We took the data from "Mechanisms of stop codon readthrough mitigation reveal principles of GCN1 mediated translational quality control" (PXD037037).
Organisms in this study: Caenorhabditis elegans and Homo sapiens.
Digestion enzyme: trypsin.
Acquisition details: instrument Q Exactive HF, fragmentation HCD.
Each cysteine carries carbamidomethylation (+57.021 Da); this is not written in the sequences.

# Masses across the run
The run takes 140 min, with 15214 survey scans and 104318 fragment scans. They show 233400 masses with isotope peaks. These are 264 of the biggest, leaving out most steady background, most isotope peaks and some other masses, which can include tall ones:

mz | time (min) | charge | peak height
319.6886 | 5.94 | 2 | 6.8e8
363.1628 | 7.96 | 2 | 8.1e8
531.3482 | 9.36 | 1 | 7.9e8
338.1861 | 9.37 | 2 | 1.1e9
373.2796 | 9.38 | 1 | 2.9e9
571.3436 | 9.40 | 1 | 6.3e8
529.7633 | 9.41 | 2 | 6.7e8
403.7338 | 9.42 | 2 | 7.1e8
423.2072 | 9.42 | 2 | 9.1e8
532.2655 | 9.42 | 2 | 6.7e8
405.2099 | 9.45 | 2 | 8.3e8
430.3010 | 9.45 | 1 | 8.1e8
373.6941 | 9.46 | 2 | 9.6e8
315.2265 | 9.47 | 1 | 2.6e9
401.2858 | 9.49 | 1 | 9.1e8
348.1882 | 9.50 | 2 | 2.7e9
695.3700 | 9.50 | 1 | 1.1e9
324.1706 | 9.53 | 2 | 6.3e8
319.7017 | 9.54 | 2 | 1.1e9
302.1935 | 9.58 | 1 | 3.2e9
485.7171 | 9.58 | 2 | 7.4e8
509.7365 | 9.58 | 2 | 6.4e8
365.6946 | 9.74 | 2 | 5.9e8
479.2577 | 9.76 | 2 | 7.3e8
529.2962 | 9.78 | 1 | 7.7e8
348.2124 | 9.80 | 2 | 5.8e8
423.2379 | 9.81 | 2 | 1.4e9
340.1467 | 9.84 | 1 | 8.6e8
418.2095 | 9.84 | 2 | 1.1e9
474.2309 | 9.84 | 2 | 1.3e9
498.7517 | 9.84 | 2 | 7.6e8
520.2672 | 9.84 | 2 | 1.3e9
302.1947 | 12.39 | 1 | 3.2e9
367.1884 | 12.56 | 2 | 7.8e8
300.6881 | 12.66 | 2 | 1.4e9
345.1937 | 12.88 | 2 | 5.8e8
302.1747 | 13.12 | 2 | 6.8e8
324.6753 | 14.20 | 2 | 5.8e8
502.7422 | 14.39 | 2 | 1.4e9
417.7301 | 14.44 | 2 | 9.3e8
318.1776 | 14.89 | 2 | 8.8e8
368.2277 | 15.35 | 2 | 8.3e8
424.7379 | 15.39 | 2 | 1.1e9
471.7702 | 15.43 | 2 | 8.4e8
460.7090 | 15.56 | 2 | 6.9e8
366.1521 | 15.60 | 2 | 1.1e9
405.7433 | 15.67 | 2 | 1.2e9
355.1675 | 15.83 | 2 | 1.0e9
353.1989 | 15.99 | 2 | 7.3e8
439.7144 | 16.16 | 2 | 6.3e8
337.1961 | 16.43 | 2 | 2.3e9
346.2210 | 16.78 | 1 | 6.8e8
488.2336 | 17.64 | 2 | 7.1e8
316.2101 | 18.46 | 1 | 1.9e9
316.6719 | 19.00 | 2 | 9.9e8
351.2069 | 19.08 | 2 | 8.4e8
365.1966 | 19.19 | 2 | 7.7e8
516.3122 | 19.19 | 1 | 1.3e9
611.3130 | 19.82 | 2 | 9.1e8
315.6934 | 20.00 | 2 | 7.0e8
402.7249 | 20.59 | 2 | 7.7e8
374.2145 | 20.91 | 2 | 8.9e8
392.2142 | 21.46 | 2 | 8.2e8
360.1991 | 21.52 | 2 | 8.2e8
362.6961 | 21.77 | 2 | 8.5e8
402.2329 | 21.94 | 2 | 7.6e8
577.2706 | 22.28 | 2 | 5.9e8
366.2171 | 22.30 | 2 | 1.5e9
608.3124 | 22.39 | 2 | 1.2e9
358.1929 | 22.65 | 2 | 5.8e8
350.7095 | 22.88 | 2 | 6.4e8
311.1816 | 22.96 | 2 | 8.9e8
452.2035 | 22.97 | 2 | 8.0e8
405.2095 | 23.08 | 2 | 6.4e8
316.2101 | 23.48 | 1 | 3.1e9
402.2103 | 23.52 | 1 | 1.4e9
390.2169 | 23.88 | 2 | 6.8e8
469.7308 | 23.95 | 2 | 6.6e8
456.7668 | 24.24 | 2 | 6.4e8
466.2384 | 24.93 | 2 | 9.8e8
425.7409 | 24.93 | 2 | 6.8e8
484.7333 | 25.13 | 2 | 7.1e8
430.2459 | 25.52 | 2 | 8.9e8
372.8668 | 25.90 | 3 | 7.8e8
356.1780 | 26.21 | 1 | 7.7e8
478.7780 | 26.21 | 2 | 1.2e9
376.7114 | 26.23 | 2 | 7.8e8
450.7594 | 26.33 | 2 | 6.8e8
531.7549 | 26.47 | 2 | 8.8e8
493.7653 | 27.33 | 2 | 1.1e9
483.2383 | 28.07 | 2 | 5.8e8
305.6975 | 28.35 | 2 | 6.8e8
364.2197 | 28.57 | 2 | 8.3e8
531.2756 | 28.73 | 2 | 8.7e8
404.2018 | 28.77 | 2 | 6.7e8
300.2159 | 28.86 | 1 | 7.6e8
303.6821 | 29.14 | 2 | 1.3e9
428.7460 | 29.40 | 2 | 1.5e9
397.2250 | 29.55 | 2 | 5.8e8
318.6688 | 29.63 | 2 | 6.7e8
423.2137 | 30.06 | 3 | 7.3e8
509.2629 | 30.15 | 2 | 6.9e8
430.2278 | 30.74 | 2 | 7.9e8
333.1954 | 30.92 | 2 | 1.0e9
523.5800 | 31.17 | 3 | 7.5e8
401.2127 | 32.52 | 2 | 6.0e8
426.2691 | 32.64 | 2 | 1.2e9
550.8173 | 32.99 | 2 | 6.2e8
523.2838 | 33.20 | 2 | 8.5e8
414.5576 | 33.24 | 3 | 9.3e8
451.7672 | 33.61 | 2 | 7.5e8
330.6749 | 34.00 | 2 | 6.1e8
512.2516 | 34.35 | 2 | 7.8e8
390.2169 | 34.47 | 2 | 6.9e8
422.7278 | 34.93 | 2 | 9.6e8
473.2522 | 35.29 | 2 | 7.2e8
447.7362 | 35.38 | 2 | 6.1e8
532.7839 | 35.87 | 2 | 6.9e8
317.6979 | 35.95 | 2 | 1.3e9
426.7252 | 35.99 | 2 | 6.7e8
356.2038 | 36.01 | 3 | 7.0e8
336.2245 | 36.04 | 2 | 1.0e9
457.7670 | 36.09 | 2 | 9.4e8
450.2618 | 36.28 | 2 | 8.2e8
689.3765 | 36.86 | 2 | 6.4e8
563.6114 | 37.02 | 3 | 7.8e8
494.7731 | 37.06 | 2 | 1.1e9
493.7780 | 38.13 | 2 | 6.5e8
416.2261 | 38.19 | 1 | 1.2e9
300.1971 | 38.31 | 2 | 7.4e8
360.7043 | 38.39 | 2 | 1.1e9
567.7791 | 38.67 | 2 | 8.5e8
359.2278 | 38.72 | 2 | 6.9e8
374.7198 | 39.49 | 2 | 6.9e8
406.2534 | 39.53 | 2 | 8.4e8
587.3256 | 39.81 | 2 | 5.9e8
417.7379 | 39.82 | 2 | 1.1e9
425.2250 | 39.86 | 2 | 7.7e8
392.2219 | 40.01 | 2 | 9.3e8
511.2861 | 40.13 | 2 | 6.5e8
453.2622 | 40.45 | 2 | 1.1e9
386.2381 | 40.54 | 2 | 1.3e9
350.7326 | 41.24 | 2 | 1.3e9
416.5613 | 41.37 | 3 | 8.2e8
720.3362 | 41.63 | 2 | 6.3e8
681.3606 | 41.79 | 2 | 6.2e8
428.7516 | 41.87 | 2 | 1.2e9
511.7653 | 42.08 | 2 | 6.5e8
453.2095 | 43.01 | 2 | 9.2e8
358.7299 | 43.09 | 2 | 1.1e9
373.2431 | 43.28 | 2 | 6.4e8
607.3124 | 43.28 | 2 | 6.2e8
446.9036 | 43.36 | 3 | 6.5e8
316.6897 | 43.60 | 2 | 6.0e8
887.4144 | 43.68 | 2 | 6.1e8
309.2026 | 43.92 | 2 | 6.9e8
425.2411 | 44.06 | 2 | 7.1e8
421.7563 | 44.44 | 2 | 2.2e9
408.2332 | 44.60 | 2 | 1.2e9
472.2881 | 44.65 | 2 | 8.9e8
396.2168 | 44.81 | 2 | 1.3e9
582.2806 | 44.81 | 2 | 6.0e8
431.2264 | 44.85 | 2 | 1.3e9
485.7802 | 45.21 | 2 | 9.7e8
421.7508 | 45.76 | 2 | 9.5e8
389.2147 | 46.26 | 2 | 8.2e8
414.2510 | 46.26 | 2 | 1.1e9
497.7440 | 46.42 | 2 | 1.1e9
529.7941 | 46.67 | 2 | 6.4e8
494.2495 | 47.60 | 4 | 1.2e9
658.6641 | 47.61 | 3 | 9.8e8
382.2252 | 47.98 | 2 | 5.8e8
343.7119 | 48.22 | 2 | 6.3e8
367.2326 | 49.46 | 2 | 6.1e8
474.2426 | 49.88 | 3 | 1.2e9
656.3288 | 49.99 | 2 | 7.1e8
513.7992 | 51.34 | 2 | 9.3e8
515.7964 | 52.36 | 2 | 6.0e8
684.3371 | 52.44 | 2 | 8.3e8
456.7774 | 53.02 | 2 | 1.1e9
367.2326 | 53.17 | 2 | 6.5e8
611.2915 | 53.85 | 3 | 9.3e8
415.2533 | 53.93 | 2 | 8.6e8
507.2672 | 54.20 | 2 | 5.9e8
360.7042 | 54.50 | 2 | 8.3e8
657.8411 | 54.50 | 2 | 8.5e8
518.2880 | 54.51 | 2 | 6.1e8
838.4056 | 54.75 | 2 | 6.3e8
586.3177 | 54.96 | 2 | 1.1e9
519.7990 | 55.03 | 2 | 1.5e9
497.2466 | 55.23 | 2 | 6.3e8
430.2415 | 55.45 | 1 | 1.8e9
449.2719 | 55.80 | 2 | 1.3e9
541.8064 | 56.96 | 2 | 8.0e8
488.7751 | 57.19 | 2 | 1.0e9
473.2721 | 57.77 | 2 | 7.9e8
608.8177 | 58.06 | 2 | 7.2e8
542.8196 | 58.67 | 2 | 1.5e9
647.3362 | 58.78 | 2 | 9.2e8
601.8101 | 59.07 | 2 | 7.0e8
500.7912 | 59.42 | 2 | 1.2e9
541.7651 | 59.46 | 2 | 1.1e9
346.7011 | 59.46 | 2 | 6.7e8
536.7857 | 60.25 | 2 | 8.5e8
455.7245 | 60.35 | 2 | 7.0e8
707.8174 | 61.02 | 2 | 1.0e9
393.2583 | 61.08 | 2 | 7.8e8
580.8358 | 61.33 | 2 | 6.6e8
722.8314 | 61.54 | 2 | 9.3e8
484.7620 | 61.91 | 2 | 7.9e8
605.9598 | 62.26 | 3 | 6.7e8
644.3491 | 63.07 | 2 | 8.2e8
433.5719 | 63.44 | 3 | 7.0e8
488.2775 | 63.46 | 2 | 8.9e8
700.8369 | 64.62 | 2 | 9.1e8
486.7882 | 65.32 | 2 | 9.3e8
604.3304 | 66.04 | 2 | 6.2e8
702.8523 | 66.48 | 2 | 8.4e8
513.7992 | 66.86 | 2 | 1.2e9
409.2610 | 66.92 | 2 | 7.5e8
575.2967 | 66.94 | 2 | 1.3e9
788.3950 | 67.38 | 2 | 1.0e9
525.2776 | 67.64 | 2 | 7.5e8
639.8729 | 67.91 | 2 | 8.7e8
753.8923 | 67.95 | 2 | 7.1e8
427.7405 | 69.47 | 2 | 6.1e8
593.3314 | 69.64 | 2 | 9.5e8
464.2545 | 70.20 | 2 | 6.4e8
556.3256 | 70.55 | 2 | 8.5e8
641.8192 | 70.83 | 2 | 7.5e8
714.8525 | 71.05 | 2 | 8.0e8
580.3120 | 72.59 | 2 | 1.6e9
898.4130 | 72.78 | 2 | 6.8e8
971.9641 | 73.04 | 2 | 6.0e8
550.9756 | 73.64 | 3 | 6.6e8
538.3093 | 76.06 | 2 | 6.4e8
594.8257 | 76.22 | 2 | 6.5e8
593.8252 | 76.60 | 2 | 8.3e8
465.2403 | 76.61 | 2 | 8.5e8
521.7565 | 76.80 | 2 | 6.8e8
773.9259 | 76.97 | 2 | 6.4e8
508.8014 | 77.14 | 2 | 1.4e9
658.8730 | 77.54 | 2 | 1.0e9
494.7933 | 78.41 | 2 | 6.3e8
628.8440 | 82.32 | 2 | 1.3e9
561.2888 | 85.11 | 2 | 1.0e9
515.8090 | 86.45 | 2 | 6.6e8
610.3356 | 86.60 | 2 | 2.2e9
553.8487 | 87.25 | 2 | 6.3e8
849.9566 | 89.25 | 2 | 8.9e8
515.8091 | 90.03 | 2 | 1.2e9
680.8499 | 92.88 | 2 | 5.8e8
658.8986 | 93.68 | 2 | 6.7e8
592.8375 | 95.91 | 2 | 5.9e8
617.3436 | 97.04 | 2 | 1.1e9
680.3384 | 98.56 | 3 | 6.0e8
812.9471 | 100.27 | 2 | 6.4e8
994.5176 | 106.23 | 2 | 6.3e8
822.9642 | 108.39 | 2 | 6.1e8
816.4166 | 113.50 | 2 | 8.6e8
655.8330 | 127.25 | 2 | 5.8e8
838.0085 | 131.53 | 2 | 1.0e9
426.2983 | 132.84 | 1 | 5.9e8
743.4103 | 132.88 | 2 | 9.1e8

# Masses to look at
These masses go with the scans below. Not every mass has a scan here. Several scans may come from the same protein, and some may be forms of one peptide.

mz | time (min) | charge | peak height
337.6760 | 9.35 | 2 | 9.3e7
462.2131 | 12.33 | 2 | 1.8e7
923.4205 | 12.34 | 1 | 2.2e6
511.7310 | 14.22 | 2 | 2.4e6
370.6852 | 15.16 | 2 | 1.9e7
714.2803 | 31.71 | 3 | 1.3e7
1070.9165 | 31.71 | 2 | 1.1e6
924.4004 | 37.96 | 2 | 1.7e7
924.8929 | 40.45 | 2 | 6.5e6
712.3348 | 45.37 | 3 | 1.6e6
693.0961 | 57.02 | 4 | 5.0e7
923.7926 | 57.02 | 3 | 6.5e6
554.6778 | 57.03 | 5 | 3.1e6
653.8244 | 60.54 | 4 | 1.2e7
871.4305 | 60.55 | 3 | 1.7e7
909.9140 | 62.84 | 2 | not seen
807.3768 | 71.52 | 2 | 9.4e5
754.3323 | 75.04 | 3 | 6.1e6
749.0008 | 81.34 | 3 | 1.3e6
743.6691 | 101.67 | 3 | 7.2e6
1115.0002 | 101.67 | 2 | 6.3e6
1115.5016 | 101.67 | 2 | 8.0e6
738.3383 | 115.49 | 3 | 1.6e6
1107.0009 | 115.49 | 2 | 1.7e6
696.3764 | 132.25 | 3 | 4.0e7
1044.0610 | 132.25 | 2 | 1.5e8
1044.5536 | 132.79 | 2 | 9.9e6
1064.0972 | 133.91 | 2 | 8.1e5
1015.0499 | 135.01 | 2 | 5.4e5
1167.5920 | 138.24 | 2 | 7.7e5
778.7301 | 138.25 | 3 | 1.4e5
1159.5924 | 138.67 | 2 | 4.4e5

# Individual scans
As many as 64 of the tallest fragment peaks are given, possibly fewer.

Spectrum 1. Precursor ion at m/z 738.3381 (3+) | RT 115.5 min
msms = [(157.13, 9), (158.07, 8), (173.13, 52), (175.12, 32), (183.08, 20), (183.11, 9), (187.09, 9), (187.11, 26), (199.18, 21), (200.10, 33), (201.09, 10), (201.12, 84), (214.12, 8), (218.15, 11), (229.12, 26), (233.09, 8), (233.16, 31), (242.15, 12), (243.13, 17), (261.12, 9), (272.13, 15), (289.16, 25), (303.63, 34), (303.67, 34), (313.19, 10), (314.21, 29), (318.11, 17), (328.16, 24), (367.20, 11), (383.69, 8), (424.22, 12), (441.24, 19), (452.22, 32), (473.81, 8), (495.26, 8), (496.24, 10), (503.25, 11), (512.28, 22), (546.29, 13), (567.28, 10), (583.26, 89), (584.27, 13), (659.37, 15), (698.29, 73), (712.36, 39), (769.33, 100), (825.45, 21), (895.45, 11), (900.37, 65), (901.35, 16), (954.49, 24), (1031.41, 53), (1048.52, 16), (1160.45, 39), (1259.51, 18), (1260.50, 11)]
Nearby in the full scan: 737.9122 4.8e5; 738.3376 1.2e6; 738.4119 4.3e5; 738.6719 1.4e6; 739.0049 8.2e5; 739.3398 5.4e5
Peak annotations:
- 175.12: y(1) +R
- 289.16: y(2) +N
- 452.22: y(3) +Y
- 583.26: y(4) +M
- 698.29: y(5) +D
- 769.33: y(6) +A
- 900.37: y(7) +M
- 1031.41: y(8) +M
- 1160.45: y(9) +E
- 1259.51: y(10) +V
- 200.10: b(2) +AQ
- 328.16: b(3) +Q
- 441.24: b(4) +L
- 512.28: b(5) +A
- 712.36: b(7) +AE
- 825.45: b(8) +L
- 954.49: b(9) +E
- 183.08: b(2)-NH3
- 424.22: b(4)-NH3
- 495.26: b(5)-NH3
- 201.09: int. AE
- 201.12: int. EV-CO
- 229.12: int. EV
- 242.15: int. QL
- 243.13: int. EL
- 313.19: int. QLA
- 318.11: int. MAD
First choice: AQQLAAELEVEMMADMYNR - 99%

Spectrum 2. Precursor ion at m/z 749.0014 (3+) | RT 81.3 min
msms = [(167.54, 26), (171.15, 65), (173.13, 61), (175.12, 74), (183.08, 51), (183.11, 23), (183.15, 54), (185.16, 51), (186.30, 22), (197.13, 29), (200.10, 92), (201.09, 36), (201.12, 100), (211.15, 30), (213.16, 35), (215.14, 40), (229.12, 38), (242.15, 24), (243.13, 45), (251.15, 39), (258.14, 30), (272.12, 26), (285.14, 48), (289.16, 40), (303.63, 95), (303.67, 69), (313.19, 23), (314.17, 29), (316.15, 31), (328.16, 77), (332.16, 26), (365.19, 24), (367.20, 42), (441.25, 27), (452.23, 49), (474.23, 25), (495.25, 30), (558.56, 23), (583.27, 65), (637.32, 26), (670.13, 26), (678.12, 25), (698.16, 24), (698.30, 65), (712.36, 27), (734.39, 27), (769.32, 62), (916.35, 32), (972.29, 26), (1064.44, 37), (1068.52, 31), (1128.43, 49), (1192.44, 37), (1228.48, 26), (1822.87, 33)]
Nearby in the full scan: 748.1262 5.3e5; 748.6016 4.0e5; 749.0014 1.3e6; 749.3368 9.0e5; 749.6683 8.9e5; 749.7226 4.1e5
Relative to scan 1, this peptide measures about 31.99 Da heavier. The peaks in common include that scan's b(4), b(7), y(1), y(2), y(3), y(4), y(5) and y(6). Shifted by that mass: scan 1's y(9) to 1192.44.
Peak annotations:
- 175.12: y(1) +R
- 289.16: y(2) +N
- 452.23: y(3) +Y
- 583.27: y(4) +M
- 698.30: y(5) +D
- 769.32: y(6) +A
- 916.35: y(7) +M[Oxidation]
- 1192.44: y(9) +EM[Oxidation]
- 200.10: b(2) +AQ
- 328.16: b(3) +Q
- 441.25: b(4) +L
- 712.36: b(7) +AAE
- 183.08: b(2)-NH3
- 495.25: b(5)-NH3
- 272.12: int. AAE
- 313.19: int. QLA
- 314.17: int. AEL
First choice: AQQLAAELEVEM[Oxidation]M[Oxidation]ADMYNR - 99%

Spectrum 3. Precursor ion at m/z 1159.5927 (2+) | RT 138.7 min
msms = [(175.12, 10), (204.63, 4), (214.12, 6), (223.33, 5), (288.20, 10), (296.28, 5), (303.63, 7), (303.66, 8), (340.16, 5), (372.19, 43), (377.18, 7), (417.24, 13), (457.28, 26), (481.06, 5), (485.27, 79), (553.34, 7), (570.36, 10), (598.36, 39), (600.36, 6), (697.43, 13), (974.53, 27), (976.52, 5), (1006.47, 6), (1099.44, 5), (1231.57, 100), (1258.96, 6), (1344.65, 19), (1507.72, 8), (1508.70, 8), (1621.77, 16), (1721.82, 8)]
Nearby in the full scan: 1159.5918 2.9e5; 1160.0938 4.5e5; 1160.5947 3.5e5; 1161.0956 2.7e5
Peak annotations:
- 175.12: y(1) +R
- 288.20: y(2) +L
- 417.24: y(3) +E
- 1006.47: y(8)
- 1231.57: y(10) +PQ
- 1344.65: y(11) +L
- 1507.72: y(12) +Y
- 1621.77: y(13) +N
- 485.27: b(4)
- 598.36: b(5) +I
- 697.43: b(6) +V
- 974.53: b(8) +NY
- 214.12: int. VN
- 377.18: int. VNY
First choice: RTNLIVNYLPQNMTQDELR - 99%

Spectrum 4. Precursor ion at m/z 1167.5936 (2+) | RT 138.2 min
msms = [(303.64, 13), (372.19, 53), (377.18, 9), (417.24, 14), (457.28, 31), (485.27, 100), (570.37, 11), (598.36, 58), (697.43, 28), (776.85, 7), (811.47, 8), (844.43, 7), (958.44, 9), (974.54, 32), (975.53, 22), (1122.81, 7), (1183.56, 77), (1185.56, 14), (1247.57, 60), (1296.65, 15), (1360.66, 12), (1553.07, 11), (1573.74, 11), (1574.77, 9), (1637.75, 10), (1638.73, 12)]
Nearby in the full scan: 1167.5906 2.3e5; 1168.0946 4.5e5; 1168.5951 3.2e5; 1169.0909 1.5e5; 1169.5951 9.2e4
Compared with scan 3, this peptide measures about 16.00 Da heavier. The peaks in common include that scan's b(4), b(5), b(6), b(8) and y(3). Moved by the same mass: scan 3's y(10) to 1247.57, y(11) to 1360.66, y(13) to 1637.75.
Peak annotations:
- 417.24: y(3) +ELR
- 1247.57: y(10)
- 1360.66: y(11) +L
- 1637.75: y(13) +NY
- 485.27: b(4)
- 598.36: b(5) +I
- 697.43: b(6) +V
- 811.47: b(7) +N
- 974.54: b(8) +Y
- 1183.56: y(10)-CH4SO
- 1296.65: y(11)-CH4SO
- 1573.74: y(13)-CH4SO
- 570.37: a(5)
First choice: RTNLIVNYLPQNM[Oxidation]TQDELR - 90%

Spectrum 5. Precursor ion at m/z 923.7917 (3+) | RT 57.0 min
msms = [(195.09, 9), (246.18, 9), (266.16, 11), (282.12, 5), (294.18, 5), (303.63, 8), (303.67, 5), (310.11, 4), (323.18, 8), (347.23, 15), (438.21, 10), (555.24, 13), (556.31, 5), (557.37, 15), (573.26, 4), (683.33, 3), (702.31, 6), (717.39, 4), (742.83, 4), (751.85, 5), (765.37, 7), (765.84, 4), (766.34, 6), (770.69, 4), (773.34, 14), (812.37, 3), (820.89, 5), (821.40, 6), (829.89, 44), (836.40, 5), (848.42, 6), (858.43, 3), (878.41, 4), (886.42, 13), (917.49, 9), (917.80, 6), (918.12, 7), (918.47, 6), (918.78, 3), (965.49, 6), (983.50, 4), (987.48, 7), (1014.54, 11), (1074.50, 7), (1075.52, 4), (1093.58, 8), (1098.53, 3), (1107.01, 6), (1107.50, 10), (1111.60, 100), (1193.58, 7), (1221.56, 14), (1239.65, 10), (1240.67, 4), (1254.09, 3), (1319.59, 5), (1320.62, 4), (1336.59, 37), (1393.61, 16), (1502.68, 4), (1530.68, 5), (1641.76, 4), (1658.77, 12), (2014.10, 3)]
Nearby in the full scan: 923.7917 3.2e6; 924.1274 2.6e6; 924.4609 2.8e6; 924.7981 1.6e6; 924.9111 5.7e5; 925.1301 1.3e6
Peak annotations:
- 246.18: y(2) +VK
- 347.23: y(3) +T
- 557.37: y(5) +PI
- 917.49: y(9)
- 1014.54: y(10) +P
- 1111.60: y(11) +P
- 556.31: y(11)(2+)
- 717.39: y(14)(2+) +GHK
- 573.26: b(5)
- 702.31: b(6) +E
- 773.34: b(7) +A
- 886.42: b(8) +I
- 987.48: b(9) +T
- 1074.50: b(10) +S
- 1221.56: b(11) +F
- 1336.59: b(12) +N[Deamidated]
- 1393.61: b(13) +G
- 1530.68: b(14) +H
- 765.84: b(14)(2+)
- 1658.77: b(15) +K
- 829.89: b(15)(2+)
- 878.41: b(16)(2+) +P
- 1107.01: b(21)(2+)
- 1093.58: y(11)-H2O
- 1319.59: b(12)-NH3
- 1641.76: b(15)-NH3
- 820.89: b(15)-H2O(2+)
- 1254.09: b(24)-NH3(2+)
- 858.43: a(8)
- 1193.58: a(11)
- 1502.68: a(14)
- 917.80: p-H2O(3+)
- 918.12: p-NH3(3+)
- 195.09: int. GH
- 266.16: int. HK
- 310.11: int. N[Deamidated]GH
- 323.18: int. GHK
- 438.21: int. N[Deamidated]GHK
- 555.24: int. PPGSSE
- 766.34: b(14)(2+) 13C
- 1107.50: b(21)(2+) 13C
First choice: RSEAEEAITSFN[Deamidated]GHKPPGSSEPITVK - 99%

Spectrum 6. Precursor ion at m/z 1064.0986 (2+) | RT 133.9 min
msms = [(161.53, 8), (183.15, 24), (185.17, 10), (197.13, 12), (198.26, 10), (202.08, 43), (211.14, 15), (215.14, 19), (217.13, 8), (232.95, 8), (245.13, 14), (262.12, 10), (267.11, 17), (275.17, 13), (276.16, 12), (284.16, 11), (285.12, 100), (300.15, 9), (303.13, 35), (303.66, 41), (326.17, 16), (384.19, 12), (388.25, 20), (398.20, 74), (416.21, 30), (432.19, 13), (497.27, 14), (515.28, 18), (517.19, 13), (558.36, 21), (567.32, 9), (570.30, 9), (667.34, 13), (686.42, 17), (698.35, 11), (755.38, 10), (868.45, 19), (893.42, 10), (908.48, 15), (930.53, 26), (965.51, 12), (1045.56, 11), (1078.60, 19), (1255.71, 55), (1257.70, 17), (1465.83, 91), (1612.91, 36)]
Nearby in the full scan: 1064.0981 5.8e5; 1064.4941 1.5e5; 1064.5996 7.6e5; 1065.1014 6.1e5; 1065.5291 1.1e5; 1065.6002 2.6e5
Peak annotations:
- 275.17: y(3) +GAK
- 388.25: y(4) +I
- 558.36: y(6) +GI
- 686.42: y(7) +Q
- 930.53: y(9) +ML
- 1045.56: y(10) +D
- 1255.71: y(12) +PI
- 1465.83: y(14) +PL
- 1612.91: y(15) +F
- 202.08: b(2) +NS
- 303.13: b(3) +T
- 416.21: b(4) +I
- 515.28: b(5) +V
- 285.12: b(3)-H2O
- 398.20: b(4)-H2O
- 497.27: b(5)-H2O
- 183.15: int. PL-CO
- 197.13: int. TI-H2O
- 211.14: int. PL
- 215.14: int. TI
- 217.13: int. FP-CO
- 245.13: int. FP
- 326.17: int. PID
- 698.35: int. PIDMLQ
First choice: NSTIVFPLPIDMLQGIIGAK - 99%

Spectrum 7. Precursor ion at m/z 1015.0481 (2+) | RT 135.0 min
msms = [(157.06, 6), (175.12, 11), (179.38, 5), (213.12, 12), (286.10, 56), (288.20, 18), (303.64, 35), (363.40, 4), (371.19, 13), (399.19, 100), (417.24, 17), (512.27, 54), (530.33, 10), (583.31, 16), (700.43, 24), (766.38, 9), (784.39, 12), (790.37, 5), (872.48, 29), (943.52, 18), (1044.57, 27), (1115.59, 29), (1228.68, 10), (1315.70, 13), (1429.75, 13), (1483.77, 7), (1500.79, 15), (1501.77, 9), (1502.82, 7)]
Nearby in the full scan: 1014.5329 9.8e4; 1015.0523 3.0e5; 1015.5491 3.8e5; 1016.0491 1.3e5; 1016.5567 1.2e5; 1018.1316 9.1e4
Peak annotations:
- 175.12: y(1) +R
- 288.20: y(2) +L
- 417.24: y(3) +Q[Deamidated]
- 530.33: y(4) +L
- 1429.75: y(13)
- 943.52: b(9)
- 1044.57: b(10) +T
- 583.31: b(6)-NH3
First choice: ALKEASMVITESPAALQ[Deamidated]LR - 90%

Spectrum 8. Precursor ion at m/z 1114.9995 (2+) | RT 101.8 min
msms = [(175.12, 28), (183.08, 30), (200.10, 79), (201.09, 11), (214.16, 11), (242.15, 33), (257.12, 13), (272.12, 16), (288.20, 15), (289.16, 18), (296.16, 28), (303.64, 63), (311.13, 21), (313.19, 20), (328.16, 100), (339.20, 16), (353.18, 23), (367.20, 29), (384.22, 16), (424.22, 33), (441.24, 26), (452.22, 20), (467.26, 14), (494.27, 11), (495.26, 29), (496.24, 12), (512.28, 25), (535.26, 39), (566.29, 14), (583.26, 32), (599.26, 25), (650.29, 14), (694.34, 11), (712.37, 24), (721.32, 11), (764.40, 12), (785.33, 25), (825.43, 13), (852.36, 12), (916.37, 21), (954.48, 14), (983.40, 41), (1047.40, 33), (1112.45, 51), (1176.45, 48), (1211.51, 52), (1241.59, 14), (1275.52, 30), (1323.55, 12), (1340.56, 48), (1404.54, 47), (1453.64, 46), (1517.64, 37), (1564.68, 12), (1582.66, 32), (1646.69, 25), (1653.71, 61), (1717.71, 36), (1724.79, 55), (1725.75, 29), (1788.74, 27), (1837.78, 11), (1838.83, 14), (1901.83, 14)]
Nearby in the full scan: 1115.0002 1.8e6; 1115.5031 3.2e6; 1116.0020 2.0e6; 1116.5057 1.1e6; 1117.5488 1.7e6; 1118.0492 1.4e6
Relative to scan 2, the neutral mass is about 16.00 Da lighter. Shared peaks include scan 2's b(2), b(3), b(4), b(7), y(1), y(2), y(3) and y(7). Moved by the same mass: scan 2's y(9) to 1176.45.
Peak annotations:
- 175.12: y(1) +R
- 289.16: y(2) +N
- 452.22: y(3) +Y
- 599.26: y(4) +M[Oxidation]
- 785.33: y(6) +AD
- 916.37: y(7) +M
- 1047.40: y(8) +M
- 1176.45: y(9) +E
- 1275.52: y(10) +V
- 1404.54: y(11) +E
- 1517.64: y(12) +L
- 1646.69: y(13) +E
- 1717.71: y(14) +A
- 1788.74: y(15) +A
- 1901.83: y(16) +L
- 200.10: b(2) +AQ
- 328.16: b(3) +Q
- 441.24: b(4) +L
- 512.28: b(5) +A
- 712.37: b(7) +AE
- 954.48: b(9) +LE
- 535.26: y(4)-CH4SO
- 650.29: y(5)-CH4SO
- 852.36: y(7)-CH4SO
- 983.40: y(8)-CH4SO
- 1112.45: y(9)-CH4SO
- 1211.51: y(10)-CH4SO
- 1340.56: y(11)-CH4SO
- 1453.64: y(12)-CH4SO
- 1653.71: y(14)-CH4SO
- 183.08: b(2)-NH3
- 311.13: b(3)-NH3
- 424.22: b(4)-NH3
- 494.27: b(5)-H2O
- 495.26: b(5)-NH3
- 566.29: b(6)-NH3
- 694.34: b(7)-H2O
- 201.09: int. AE
- 214.16: int. QL-CO
- 242.15: int. QL
- 257.12: int. QQ
- 272.12: int. AAE
- 313.19: int. QLA
- 384.22: int. QLAA
First choice: AQQLAAELEVEMMADM[Oxidation]YNR - 85%; or AQQLAAELEVEMM[Oxidation]ADMYNR - 10%

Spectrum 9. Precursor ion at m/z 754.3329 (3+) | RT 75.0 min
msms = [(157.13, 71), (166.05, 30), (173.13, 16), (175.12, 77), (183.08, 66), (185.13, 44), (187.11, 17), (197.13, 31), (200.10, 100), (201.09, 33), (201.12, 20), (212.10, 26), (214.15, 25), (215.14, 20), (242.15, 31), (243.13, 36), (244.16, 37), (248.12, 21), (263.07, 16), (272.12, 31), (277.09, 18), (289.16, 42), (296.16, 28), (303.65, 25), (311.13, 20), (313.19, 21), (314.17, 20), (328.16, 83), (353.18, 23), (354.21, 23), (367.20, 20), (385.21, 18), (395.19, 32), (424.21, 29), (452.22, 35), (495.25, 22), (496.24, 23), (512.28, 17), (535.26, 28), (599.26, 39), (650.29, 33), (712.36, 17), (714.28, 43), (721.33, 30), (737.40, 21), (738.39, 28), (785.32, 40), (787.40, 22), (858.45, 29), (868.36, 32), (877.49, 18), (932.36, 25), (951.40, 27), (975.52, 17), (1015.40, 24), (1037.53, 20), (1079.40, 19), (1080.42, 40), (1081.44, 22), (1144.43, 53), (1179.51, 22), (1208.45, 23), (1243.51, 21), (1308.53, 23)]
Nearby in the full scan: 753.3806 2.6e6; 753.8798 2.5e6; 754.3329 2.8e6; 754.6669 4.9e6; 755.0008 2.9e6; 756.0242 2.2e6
Peak annotations:
- 175.12: y(1) +R
- 289.16: y(2) +N
- 452.22: y(3) +Y
- 599.26: y(4) +M[Oxidation]
- 714.28: y(5) +D
- 785.32: y(6) +A
- 1079.40: y(8) +MM[Dioxidation]
- 200.10: b(2) +AQ
- 328.16: b(3) +Q
- 512.28: b(5) +LA
- 712.36: b(7) +AE
- 535.26: y(4)-CH4SO
- 650.29: y(5)-CH4SO
- 721.33: y(6)-CH4SO
- 1015.40: y(8)-CH4SO
- 1144.43: y(9)-CH4SO
- 1243.51: y(10)-CH4SO
- 183.08: b(2)-NH3
- 311.13: b(3)-NH3
- 424.21: b(4)-NH3
- 495.25: b(5)-NH3
- 272.12: int. AAE
- 296.16: int. AEL-H2O
- 313.19: int. QLA
- 314.17: int. AEL
- 385.21: int. LAAE
First choice: AQQLAAELEVEMM[Dioxidation]ADM[Oxidation]YNR - 50%; or AQQLAAELEVEM[Dioxidation]MADM[Oxidation]YNR - 40%

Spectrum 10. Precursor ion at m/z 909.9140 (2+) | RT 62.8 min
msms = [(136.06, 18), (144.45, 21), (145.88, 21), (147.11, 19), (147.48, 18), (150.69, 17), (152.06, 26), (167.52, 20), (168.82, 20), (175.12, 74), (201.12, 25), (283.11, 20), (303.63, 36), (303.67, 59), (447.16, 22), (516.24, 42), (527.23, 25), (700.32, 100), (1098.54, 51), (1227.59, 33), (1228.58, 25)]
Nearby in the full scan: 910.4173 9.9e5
Peak annotations:
- 175.12: y(1) +R
- 516.24: y(4) +PED
- 700.32: y(6) +PS
- 1098.54: y(10)
- 1227.59: y(11) +E
- 201.12: int. SL
First choice: GM[Oxidation]ADSLESTPLPSPEDR isolated at M+1 - 90%

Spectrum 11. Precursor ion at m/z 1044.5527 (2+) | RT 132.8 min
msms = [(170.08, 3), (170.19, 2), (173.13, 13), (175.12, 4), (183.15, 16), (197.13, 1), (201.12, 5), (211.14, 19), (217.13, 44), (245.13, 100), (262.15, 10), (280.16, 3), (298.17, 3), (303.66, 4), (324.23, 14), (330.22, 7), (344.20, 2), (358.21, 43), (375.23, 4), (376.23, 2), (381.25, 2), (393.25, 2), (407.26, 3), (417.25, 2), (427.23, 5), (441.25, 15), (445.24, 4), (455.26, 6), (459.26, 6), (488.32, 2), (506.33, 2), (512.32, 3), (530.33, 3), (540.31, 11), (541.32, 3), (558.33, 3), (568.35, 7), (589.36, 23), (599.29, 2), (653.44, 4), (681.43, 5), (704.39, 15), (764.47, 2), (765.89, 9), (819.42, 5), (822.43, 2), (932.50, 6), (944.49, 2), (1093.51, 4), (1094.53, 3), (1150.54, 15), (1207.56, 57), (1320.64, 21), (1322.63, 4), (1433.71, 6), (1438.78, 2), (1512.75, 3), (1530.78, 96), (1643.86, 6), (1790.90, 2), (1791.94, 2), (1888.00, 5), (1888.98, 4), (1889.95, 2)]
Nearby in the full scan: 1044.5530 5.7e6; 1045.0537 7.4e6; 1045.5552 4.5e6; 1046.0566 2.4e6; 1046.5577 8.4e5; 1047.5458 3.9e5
Peak annotations: -
First choice: unknown

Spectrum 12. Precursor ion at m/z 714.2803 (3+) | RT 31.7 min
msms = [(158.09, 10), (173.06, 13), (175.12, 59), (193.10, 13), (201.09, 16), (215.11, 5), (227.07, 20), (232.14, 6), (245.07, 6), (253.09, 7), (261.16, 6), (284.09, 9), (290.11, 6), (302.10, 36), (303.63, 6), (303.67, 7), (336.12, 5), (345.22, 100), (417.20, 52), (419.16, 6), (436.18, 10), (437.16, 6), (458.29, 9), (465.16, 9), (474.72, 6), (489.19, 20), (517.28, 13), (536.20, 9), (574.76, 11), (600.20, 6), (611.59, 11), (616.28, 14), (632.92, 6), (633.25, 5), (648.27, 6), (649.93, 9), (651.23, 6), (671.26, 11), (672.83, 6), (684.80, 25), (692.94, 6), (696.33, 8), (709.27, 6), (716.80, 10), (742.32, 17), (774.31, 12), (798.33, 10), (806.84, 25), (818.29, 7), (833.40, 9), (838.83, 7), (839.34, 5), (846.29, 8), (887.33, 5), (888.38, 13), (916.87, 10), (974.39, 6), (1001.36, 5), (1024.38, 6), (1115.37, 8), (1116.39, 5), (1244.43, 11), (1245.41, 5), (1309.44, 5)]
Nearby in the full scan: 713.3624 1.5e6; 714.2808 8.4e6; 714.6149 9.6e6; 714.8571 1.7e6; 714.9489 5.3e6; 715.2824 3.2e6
Peak annotations:
- 175.12: y(1) +R
- 232.14: y(2) +G
- 345.22: y(3) +I
- 517.28: y(5) +GD
- 833.40: y(7) +CR
- 417.20: y(7)(2+)
- 474.72: y(8)(2+) +D
- 574.76: y(10)(2+) +AE
- 648.27: y(11)(2+) +M[Oxidation]
- 716.80: y(12)(2+) +H
- 774.31: y(13)(2+) +D
- 838.83: y(14)(2+) +E
- 632.92: y(16)(3+) +GY
- 846.29: b(7)
- 158.09: y(1)-NH3
- 215.11: y(2)-NH3
- 684.80: y(12)-CH4SO(2+)
- 742.32: y(13)-CH4SO(2+)
- 806.84: y(14)-CH4SO(2+)
- 692.94: p-CH4SO(3+)
- 465.16: int. GYED
- 489.19: int. DCRG
First choice: [Carbamyl]-SNGYEDHM[Oxidation]AEDCRGDIGR - 90%

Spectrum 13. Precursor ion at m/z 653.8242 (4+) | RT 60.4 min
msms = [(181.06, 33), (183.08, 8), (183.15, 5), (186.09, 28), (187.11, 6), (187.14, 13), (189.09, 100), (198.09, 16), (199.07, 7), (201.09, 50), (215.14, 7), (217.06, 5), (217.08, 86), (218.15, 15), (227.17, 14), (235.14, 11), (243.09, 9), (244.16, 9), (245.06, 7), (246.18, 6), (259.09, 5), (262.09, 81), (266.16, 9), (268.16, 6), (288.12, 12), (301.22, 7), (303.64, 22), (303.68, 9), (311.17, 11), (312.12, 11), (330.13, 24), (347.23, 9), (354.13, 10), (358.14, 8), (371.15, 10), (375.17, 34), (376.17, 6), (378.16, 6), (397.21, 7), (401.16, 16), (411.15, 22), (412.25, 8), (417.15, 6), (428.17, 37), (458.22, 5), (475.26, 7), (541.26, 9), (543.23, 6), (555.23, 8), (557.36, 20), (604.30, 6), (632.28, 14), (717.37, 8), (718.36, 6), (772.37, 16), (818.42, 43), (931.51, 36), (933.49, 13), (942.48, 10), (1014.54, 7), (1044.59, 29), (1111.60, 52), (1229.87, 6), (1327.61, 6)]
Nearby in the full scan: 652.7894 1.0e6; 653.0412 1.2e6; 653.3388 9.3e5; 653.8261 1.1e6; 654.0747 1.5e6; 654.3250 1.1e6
Compared with scan 5, this peptide measures about 157.09 Da lighter. The peaks in common include scan 5's y(2), y(3), y(5), y(10) and y(11).
Peak annotations:
- 246.18: y(2) +VK
- 347.23: y(3) +T
- 557.36: y(5) +PI
- 1014.54: y(10)
- 1111.60: y(11) +P
- 217.08: b(2) +SE
- 288.12: b(3) +A
- 417.15: b(4) +E
- 199.07: b(2)-H2O
- 189.09: a(2)
- 312.12: int. EAE-H2O
- 330.13: int. EAE
- 401.16: int. AEEA
First choice: SEAEEAITSFNGHKPPGSSEPITVK - 90%
Further peaks fit a co-eluting peptide: NM[Oxidation]LLTLEQEAK [z=2] - y(2) 218.15, b(2) 262.09, b(3) 375.17, y(6) 717.37, y(7) 818.42, y(8) 931.51, y(9) 1044.59

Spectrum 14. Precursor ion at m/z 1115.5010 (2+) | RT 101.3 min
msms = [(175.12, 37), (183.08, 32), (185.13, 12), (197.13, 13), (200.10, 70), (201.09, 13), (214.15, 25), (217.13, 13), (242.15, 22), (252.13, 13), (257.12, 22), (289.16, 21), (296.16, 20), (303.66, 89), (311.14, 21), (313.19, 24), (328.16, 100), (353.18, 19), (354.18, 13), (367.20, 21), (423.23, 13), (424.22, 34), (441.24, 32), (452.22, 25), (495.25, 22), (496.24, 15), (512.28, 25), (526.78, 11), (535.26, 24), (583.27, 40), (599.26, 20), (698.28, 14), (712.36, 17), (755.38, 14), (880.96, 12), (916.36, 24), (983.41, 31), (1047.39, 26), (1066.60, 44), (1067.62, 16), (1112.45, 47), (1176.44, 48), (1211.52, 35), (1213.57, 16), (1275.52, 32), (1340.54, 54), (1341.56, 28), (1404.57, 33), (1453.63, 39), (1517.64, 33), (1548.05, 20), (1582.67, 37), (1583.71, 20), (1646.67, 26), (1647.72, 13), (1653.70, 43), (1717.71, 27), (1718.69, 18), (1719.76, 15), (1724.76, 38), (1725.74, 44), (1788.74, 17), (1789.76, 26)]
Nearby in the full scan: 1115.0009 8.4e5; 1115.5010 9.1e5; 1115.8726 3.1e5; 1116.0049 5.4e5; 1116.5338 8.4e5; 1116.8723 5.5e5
Peak annotations:
- 175.12: y(1) +R
- 289.16: y(2) +N
- 452.22: y(3) +Y
- 583.27: y(4) +M
- 698.28: y(5) +D
- 916.36: y(7) +M[Oxidation]A
- 1047.39: y(8) +M
- 1176.44: y(9) +E
- 1275.52: y(10) +V
- 1517.64: y(12) +LE
- 1646.67: y(13) +E
- 1717.71: y(14) +A
- 1788.74: y(15) +A
- 200.10: b(2) +AQ
- 328.16: b(3) +Q
- 441.24: b(4) +L
- 512.28: b(5) +A
- 712.36: b(7) +AE
- 1112.45: y(9)-CH4SO
- 1211.52: y(10)-CH4SO
- 1453.63: y(12)-CH4SO
- 1582.67: y(13)-CH4SO
- 1724.76: y(15)-CH4SO
- 183.08: b(2)-NH3
- 311.14: b(3)-NH3
- 423.23: b(4)-H2O
- 424.22: b(4)-NH3
- 495.25: b(5)-NH3
- 185.13: int. LA
- 201.09: int. AE
- 214.15: int. QL-CO
- 242.15: int. QL
- 257.12: int. QQ
- 313.19: int. QLA
- 1789.76: y(15) 13C
First choice: AQQLAAELEVEMM[Oxidation]ADMYNR isolated at M+1 - 90%

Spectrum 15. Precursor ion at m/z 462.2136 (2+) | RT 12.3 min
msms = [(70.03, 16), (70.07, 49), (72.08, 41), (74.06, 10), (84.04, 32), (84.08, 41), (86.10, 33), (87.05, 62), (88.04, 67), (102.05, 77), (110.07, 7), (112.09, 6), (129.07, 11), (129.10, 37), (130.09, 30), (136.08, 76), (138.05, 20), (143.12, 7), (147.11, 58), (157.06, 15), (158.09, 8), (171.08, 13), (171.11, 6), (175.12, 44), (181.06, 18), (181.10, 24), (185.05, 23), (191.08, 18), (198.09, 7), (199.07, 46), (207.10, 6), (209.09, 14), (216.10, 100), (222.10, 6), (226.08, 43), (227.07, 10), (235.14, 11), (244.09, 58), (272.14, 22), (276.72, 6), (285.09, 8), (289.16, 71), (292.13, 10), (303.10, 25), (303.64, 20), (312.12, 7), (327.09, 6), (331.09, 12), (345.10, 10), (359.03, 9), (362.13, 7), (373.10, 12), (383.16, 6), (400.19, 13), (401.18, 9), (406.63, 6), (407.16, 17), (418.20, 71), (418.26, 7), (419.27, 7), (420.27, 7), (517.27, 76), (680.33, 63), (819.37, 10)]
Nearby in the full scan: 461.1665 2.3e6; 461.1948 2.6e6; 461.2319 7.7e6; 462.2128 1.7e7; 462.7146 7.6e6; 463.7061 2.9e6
Peak annotations:
- 175.12: y(1) +R
- 289.16: y(2) +N
- 418.20: y(3) +E
- 517.27: y(4) +V
- 680.33: y(5) +Y
- 244.09: b(2) +NE
- 407.16: b(3) +Y
- 158.09: y(1)-NH3
- 272.14: y(2)-NH3
- 400.19: y(3)-H2O
- 401.18: y(3)-NH3
- 226.08: b(2)-H2O
- 227.07: b(2)-NH3
- 87.05: a(1)
- 216.10: a(2)
- 72.08: imm(V)
- 84.04: imm(E-H2O)
- 102.05: imm(E)
- 112.09: imm(R-NH3)
- 136.08: imm(Y)
First choice: NEYVENR - 99%

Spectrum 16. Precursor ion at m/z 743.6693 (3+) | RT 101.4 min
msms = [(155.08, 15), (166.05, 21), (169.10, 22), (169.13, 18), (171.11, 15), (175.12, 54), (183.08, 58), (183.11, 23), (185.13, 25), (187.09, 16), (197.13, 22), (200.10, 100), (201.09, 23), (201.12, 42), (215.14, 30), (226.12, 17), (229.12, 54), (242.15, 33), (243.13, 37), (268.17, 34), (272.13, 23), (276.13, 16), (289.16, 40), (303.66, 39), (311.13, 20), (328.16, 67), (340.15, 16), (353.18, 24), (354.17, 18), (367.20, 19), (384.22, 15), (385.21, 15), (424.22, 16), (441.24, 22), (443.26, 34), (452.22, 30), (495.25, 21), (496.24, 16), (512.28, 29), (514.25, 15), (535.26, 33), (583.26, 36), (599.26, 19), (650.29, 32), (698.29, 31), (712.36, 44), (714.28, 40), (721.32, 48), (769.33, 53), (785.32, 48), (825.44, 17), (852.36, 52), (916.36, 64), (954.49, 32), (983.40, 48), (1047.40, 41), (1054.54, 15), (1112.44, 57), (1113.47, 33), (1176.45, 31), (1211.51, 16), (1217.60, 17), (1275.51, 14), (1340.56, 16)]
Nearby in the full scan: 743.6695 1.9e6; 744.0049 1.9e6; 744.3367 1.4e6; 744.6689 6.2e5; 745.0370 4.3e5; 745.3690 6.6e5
The same neutral mass as scan 8, in a different charge state and at about the same time. Recurring here: that scan's y(2), y(3), y(4), y(6), y(7), y(8), y(9) and y(10).
Peak annotations:
- 175.12: y(1) +R
- 289.16: y(2) +N
- 452.22: y(3) +Y
- 599.26: y(4) +M[Oxidation]
- 714.28: y(5) +D
- 785.32: y(6) +A
- 916.36: y(7) +M
- 1047.40: y(8) +M
- 1176.45: y(9) +E
- 1275.51: y(10) +V
- 200.10: b(2) +AQ
- 328.16: b(3) +Q
- 441.24: b(4) +L
- 512.28: b(5) +A
- 712.36: b(7) +AE
- 825.44: b(8) +L
- 954.49: b(9) +E
- 535.26: y(4)-CH4SO
- 650.29: y(5)-CH4SO
- 721.32: y(6)-CH4SO
- 852.36: y(7)-CH4SO
- 983.40: y(8)-CH4SO
- 1211.51: y(10)-CH4SO
- 1340.56: y(11)-CH4SO
- 183.08: b(2)-NH3
- 311.13: b(3)-NH3
- 424.22: b(4)-NH3
- 495.25: b(5)-NH3
- 185.13: int. LA
- 201.09: int. AE
- 201.12: int. EV-CO
- 215.14: int. EL-CO
- 229.12: int. EV
- 242.15: int. QL
- 243.13: int. EL
- 272.13: int. AAE
- 384.22: int. QLAA
- 385.21: int. LAAE
First choice: AQQLAAELEVEMMADM[Oxidation]YNR - 55%; or AQQLAAELEVEMM[Oxidation]ADMYNR - 40%

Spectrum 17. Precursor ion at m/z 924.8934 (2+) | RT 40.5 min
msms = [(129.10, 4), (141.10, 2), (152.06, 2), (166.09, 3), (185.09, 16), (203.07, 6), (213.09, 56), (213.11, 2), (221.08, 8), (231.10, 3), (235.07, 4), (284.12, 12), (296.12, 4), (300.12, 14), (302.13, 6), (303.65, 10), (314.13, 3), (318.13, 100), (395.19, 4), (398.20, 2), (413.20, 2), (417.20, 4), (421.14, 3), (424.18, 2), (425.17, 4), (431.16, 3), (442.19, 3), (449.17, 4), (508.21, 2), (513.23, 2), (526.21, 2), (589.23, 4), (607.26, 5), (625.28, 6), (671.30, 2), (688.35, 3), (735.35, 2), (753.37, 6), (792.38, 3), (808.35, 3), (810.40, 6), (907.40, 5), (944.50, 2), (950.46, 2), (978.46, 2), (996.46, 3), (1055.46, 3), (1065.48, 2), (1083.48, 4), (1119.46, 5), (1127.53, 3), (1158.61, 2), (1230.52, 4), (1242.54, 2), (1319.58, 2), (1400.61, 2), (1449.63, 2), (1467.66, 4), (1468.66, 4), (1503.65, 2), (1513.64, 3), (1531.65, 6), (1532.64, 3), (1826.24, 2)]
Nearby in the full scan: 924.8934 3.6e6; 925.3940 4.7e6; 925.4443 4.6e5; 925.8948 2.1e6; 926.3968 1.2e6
Peak annotations:
- 221.08: y(2) +DS
- 318.13: y(3) +P
- 417.20: y(4) +V
- 1127.53: y(11)
- 1242.54: y(12) +N[Deamidated]
- 1400.61: y(14) +SA
- 203.07: b(2) +DS
- 302.13: b(3) +V
- 449.17: b(4) +M[Oxidation]
- 1119.46: b(11)
- 1531.65: b(15)
- 300.12: y(3)-H2O
- 284.12: b(3)-H2O
- 431.16: b(4)-H2O
- 589.23: b(6)-H2O
- 1055.46: b(11)-CH4SO
- 1467.66: b(15)-CH4SO
- 1513.64: b(15)-H2O
- 1503.65: a(15)
- 185.09: int. PD-CO
- 213.09: int. PD
- 235.07: int. M[Oxidation]S
- 296.12: int. PDT-H2O
- 314.13: int. PDT
- 398.20: int. N[Deamidated]GKP
- 413.20: int. PDTV
- 421.14: int. M[Oxidation]SAN[Deamidated]
- 425.17: int. PDPD
- 526.21: int. PDPDT
- 625.28: int. PDPDTV
- 1468.66: b(15)-CH4SO 13C
First choice: DSVM[Oxidation]SAN[Deamidated]GKPDPDTVPDS - 98%

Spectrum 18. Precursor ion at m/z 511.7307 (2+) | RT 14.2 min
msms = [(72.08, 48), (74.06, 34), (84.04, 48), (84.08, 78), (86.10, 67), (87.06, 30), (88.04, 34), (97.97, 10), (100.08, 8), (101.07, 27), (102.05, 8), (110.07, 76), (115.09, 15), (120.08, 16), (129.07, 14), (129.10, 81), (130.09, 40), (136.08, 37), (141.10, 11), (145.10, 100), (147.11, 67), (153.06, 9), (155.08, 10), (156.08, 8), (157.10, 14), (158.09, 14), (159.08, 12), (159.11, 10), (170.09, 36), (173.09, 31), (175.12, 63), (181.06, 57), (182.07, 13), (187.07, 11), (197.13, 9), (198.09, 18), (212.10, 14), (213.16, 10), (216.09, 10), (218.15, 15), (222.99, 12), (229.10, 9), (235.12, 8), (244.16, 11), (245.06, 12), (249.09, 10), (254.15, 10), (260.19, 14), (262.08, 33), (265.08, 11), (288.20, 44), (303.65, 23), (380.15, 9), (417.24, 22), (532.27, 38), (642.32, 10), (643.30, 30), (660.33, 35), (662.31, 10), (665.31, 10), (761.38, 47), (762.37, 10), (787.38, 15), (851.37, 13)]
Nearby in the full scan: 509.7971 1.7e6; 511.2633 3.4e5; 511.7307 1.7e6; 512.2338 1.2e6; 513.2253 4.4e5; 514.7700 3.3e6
Against scan 3, the neutral mass is about 1295.72 Da lighter. Recurring here: scan 3's y(1), y(2) and y(3).
Peak annotations:
- 175.12: y(1) +R
- 288.20: y(2) +L
- 417.24: y(3) +E
- 532.27: y(4) +D
- 660.33: y(5) +Q
- 761.38: y(6) +T
- 262.08: b(2) +NM[Oxidation]
- 158.09: y(1)-NH3
- 642.32: y(5)-H2O
- 643.30: y(5)-NH3
- 198.09: b(2)-CH4SO
- 245.06: b(2)-NH3
- 87.06: a(1)
- 74.06: imm(T)
- 84.04: imm(E-H2O)
- 86.10: imm(L/I)
- 88.04: imm(D)
- 101.07: imm(Q)
- 102.05: imm(E)
First choice: NM[Oxidation]TQDELR - 99%

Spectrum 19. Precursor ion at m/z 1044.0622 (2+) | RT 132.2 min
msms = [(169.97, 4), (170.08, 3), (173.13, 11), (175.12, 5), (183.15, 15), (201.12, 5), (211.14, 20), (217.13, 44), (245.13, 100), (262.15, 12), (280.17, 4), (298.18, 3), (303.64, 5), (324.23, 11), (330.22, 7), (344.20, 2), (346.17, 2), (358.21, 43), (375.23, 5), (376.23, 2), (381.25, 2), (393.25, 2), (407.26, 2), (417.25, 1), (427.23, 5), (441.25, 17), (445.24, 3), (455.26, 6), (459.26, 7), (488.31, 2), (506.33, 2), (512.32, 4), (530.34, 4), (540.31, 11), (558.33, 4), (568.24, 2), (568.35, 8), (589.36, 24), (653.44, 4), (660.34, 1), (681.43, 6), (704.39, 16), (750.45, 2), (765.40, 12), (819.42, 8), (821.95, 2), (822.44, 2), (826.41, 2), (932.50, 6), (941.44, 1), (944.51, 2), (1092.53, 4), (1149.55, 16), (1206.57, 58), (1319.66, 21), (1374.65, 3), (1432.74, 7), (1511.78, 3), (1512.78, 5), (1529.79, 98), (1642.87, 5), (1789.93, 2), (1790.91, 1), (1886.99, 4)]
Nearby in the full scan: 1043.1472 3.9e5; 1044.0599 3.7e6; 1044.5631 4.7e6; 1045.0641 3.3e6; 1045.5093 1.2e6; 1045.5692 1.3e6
Peak annotations:
- 175.12: y(1) +R
- 262.15: y(2) +S
- 375.23: y(3) +L
- 488.31: y(4) +I
- 589.36: y(5) +T
- 704.39: y(6) +D
- 819.42: y(7) +D
- 932.50: y(8) +I
- 1092.53: y(9) +C
- 1149.55: y(10) +G
- 1206.57: y(11) +G
- 1319.66: y(12) +L
- 660.34: y(12)(2+)
- 1432.74: y(13) +L
- 1529.79: y(14) +P
- 765.40: y(14)(2+)
- 1642.87: y(15) +L
- 821.95: y(15)(2+)
- 1789.93: y(16) +F
- 1886.99: y(17) +P
- 201.12: b(2) +TV
- 298.18: b(3) +P
- 445.24: b(4) +F
- 558.33: b(5) +L
- 245.13: y(2)-NH3
- 358.21: y(3)-NH3
- 1511.78: y(14)-H2O
- 1512.78: y(14)-NH3
- 280.17: b(3)-H2O
- 427.23: b(4)-H2O
- 540.31: b(5)-H2O
- 750.45: b(7)-H2O
- 173.13: a(2)
- 417.25: a(4)
- 530.34: a(5)
- 183.15: int. LP-CO
- 211.14: int. LP
- 324.23: int. LPL
- 344.20: int. VPF
- 381.25: int. PLLG
- 455.26: int. PFLP
- 568.35: int. PFLPL
- 681.43: int. PFLPLL
- 822.44: y(15)(2+) 13C
First choice: TVPFLPLLGGCIDDTILSR - 99%

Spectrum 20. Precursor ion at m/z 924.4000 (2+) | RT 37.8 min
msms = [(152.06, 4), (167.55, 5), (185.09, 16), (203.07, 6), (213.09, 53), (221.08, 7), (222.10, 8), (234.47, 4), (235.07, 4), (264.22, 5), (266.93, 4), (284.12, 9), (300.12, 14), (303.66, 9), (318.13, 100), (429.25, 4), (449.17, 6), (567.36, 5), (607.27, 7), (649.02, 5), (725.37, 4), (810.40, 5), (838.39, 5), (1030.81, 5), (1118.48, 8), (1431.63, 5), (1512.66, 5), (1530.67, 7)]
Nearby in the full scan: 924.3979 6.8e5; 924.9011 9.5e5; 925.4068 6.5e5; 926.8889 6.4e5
Relative to scan 17, this peptide measures about 0.99 Da lighter. Shared peaks include scan 17's b(2), b(4), y(2) and y(3). Moved by the same mass: scan 17's b(11) to 1118.48, b(15) to 1530.67.
Peak annotations:
- 221.08: y(2) +DS
- 318.13: y(3) +P
- 203.07: b(2) +DS
- 449.17: b(4) +VM[Oxidation]
- 1118.48: b(11)
- 1530.67: b(15)
- 300.12: y(3)-H2O
- 284.12: b(3)-H2O
- 1512.66: b(15)-H2O
- 185.09: int. PD-CO
- 213.09: int. PD
- 235.07: int. M[Oxidation]S
First choice: DSVM[Oxidation]SANGKPDPDTVPDS - 90%

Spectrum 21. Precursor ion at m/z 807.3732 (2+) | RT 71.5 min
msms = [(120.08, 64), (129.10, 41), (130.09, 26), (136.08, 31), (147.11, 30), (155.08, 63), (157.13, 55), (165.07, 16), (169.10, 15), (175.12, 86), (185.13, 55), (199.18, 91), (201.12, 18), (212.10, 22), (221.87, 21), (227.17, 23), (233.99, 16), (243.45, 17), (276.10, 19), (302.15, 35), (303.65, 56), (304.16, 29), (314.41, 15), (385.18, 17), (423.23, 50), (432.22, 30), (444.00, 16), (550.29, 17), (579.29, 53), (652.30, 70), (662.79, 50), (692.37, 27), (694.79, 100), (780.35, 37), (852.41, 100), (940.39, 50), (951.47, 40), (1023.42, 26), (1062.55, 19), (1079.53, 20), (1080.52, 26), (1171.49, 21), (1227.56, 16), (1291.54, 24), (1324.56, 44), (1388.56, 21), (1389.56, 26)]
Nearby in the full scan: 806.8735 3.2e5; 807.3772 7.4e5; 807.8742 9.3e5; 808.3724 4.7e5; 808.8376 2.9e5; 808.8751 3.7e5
Peak annotations:
- 175.12: y(1) +R
- 304.16: y(2) +E
- 432.22: y(3) +Q
- 579.29: y(4) +F
- 692.37: y(5) +L
- 852.41: y(6) +C
- 951.47: y(7) +V
- 1079.53: y(8) +Q
- 185.13: b(2) +AL
- 1324.56: y(10)-NH3
- 662.79: y(10)-NH3(2+)
- 157.13: a(2)
- 120.08: imm(F)
First choice: ALSDM[Oxidation]QVCLFQER isolated at M+1 - 95%

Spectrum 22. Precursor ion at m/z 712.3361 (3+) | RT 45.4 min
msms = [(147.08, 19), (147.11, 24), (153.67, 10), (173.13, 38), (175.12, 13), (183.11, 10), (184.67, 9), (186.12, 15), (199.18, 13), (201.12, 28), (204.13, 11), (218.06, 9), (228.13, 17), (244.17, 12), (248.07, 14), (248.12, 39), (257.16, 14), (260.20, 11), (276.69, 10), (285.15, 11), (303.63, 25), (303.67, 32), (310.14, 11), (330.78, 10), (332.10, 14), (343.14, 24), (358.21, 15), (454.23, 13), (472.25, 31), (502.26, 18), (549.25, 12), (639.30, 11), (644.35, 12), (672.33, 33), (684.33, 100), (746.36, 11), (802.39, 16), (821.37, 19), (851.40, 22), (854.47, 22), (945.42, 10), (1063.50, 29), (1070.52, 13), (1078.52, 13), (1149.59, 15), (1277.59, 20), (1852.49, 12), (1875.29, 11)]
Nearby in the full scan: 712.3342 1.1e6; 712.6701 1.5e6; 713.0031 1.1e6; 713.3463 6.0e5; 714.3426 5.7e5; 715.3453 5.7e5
Peak annotations:
- 147.11: y(1) +K
- 204.13: y(2) +G
- 358.21: y(4) +PG
- 472.25: y(6) +GG
- 684.33: y(8) +PD
- 1063.50: y(11) +NQH
- 1277.59: y(13) +DV
- 639.30: y(13)(2+)
- 802.39: y(16)(2+) +INV
- 201.12: b(2) +IS
- 186.12: y(2)-H2O
- 183.11: b(2)-H2O
- 343.14: b(3)-H2O
- 173.13: a(2)
- 218.06: int. CG
- 228.13: int. IN
- 248.07: int. SC
- 285.15: int. GIN
- 332.10: int. CGGG
First choice: ISCGGGINVDVNQHPDGGPGGK - 90%

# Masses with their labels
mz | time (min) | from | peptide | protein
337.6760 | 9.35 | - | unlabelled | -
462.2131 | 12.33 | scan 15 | NEYVENR | CMC2
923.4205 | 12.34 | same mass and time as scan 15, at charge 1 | NEYVENR | CMC2
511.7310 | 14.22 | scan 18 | NM[Oxidation]TQDELR | ELAVL1
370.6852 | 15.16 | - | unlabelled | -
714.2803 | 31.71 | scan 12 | [Carbamyl]-SNGYEDHM[Oxidation]AEDCRGDIGR | ELAVL1
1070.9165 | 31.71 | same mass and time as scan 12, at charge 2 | [Carbamyl]-SNGYEDHM[Oxidation]AEDCRGDIGR | ELAVL1
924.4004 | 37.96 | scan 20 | DSVM[Oxidation]SANGKPDPDTVPDS | MRPL10
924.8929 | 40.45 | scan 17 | DSVM[Oxidation]SAN[Deamidated]GKPDPDTVPDS | MRPL10
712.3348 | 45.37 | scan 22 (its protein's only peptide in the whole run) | ISCGGGINVDVNQHPDGGPGGK | ZNF503 (rests on one peptide)
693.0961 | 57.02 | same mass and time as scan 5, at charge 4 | RSEAEEAITSFN[Deamidated]GHKPPGSSEPITVK | ELAVL1
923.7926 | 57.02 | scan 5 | RSEAEEAITSFN[Deamidated]GHKPPGSSEPITVK | ELAVL1
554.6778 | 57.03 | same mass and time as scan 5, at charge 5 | RSEAEEAITSFN[Deamidated]GHKPPGSSEPITVK | ELAVL1
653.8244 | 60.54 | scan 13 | SEAEEAITSFNGHKPPGSSEPITVK | ELAVL1
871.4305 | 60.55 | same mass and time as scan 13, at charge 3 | SEAEEAITSFNGHKPPGSSEPITVK | ELAVL1
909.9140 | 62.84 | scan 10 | GM[Oxidation]ADSLESTPLPSPEDR isolated at M+1 | CCDC77
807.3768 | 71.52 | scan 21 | ALSDM[Oxidation]QVCLFQER isolated at M+1 | CCDC77
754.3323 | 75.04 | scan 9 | AQQLAAELEVEMM[Dioxidation]ADM[Oxidation]YNR (site uncertain) | TIMM10
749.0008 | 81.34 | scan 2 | AQQLAAELEVEM[Oxidation]M[Oxidation]ADMYNR | TIMM10
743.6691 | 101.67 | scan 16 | AQQLAAELEVEMMADM[Oxidation]YNR (site uncertain) | TIMM10
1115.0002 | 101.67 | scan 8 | AQQLAAELEVEMMADM[Oxidation]YNR (site uncertain) | TIMM10
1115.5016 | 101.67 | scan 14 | AQQLAAELEVEMM[Oxidation]ADMYNR isolated at M+1 | TIMM10
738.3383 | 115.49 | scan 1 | AQQLAAELEVEMMADMYNR | TIMM10
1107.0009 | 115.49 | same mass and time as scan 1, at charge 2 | AQQLAAELEVEMMADMYNR | TIMM10
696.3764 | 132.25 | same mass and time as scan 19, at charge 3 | TVPFLPLLGGCIDDTILSR | MRPL10
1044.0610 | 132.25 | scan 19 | TVPFLPLLGGCIDDTILSR | MRPL10
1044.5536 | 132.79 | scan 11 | unlabelled | -
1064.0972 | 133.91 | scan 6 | NSTIVFPLPIDMLQGIIGAK | STOM
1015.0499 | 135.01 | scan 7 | ALKEASMVITESPAALQ[Deamidated]LR | STOM
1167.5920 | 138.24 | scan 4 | RTNLIVNYLPQNM[Oxidation]TQDELR | ELAVL1
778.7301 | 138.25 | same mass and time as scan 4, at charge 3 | RTNLIVNYLPQNM[Oxidation]TQDELR | ELAVL1
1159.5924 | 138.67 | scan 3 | RTNLIVNYLPQNMTQDELR | ELAVL1

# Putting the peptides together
- Scans 3, 4, 5, 12, 13 and 18: 5 peptides of ELAV-like protein 1 (ELAVL1, Q15717, Homo sapiens). These scans cover residues 2-37 and 157-182 of its 326 residues.
- Scans 6 and 7: 2 peptides of Stomatin (STOM, P27105, Homo sapiens). These scans cover residues 233-251 and 264-283 of its 288 residues.
- Scans 10 and 21: 2 peptides of Coiled-coil domain-containing protein 77 (CCDC77, Q9BR77, Homo sapiens). These scans cover residues 32-48 and 110-122 of its 488 residues.
- Scans 17, 19 and 20: 2 peptides of Large ribosomal subunit protein uL10m (MRPL10, Q7Z7H8, Homo sapiens). These scans cover residues 170-188 and 244-261 of its 261 residues.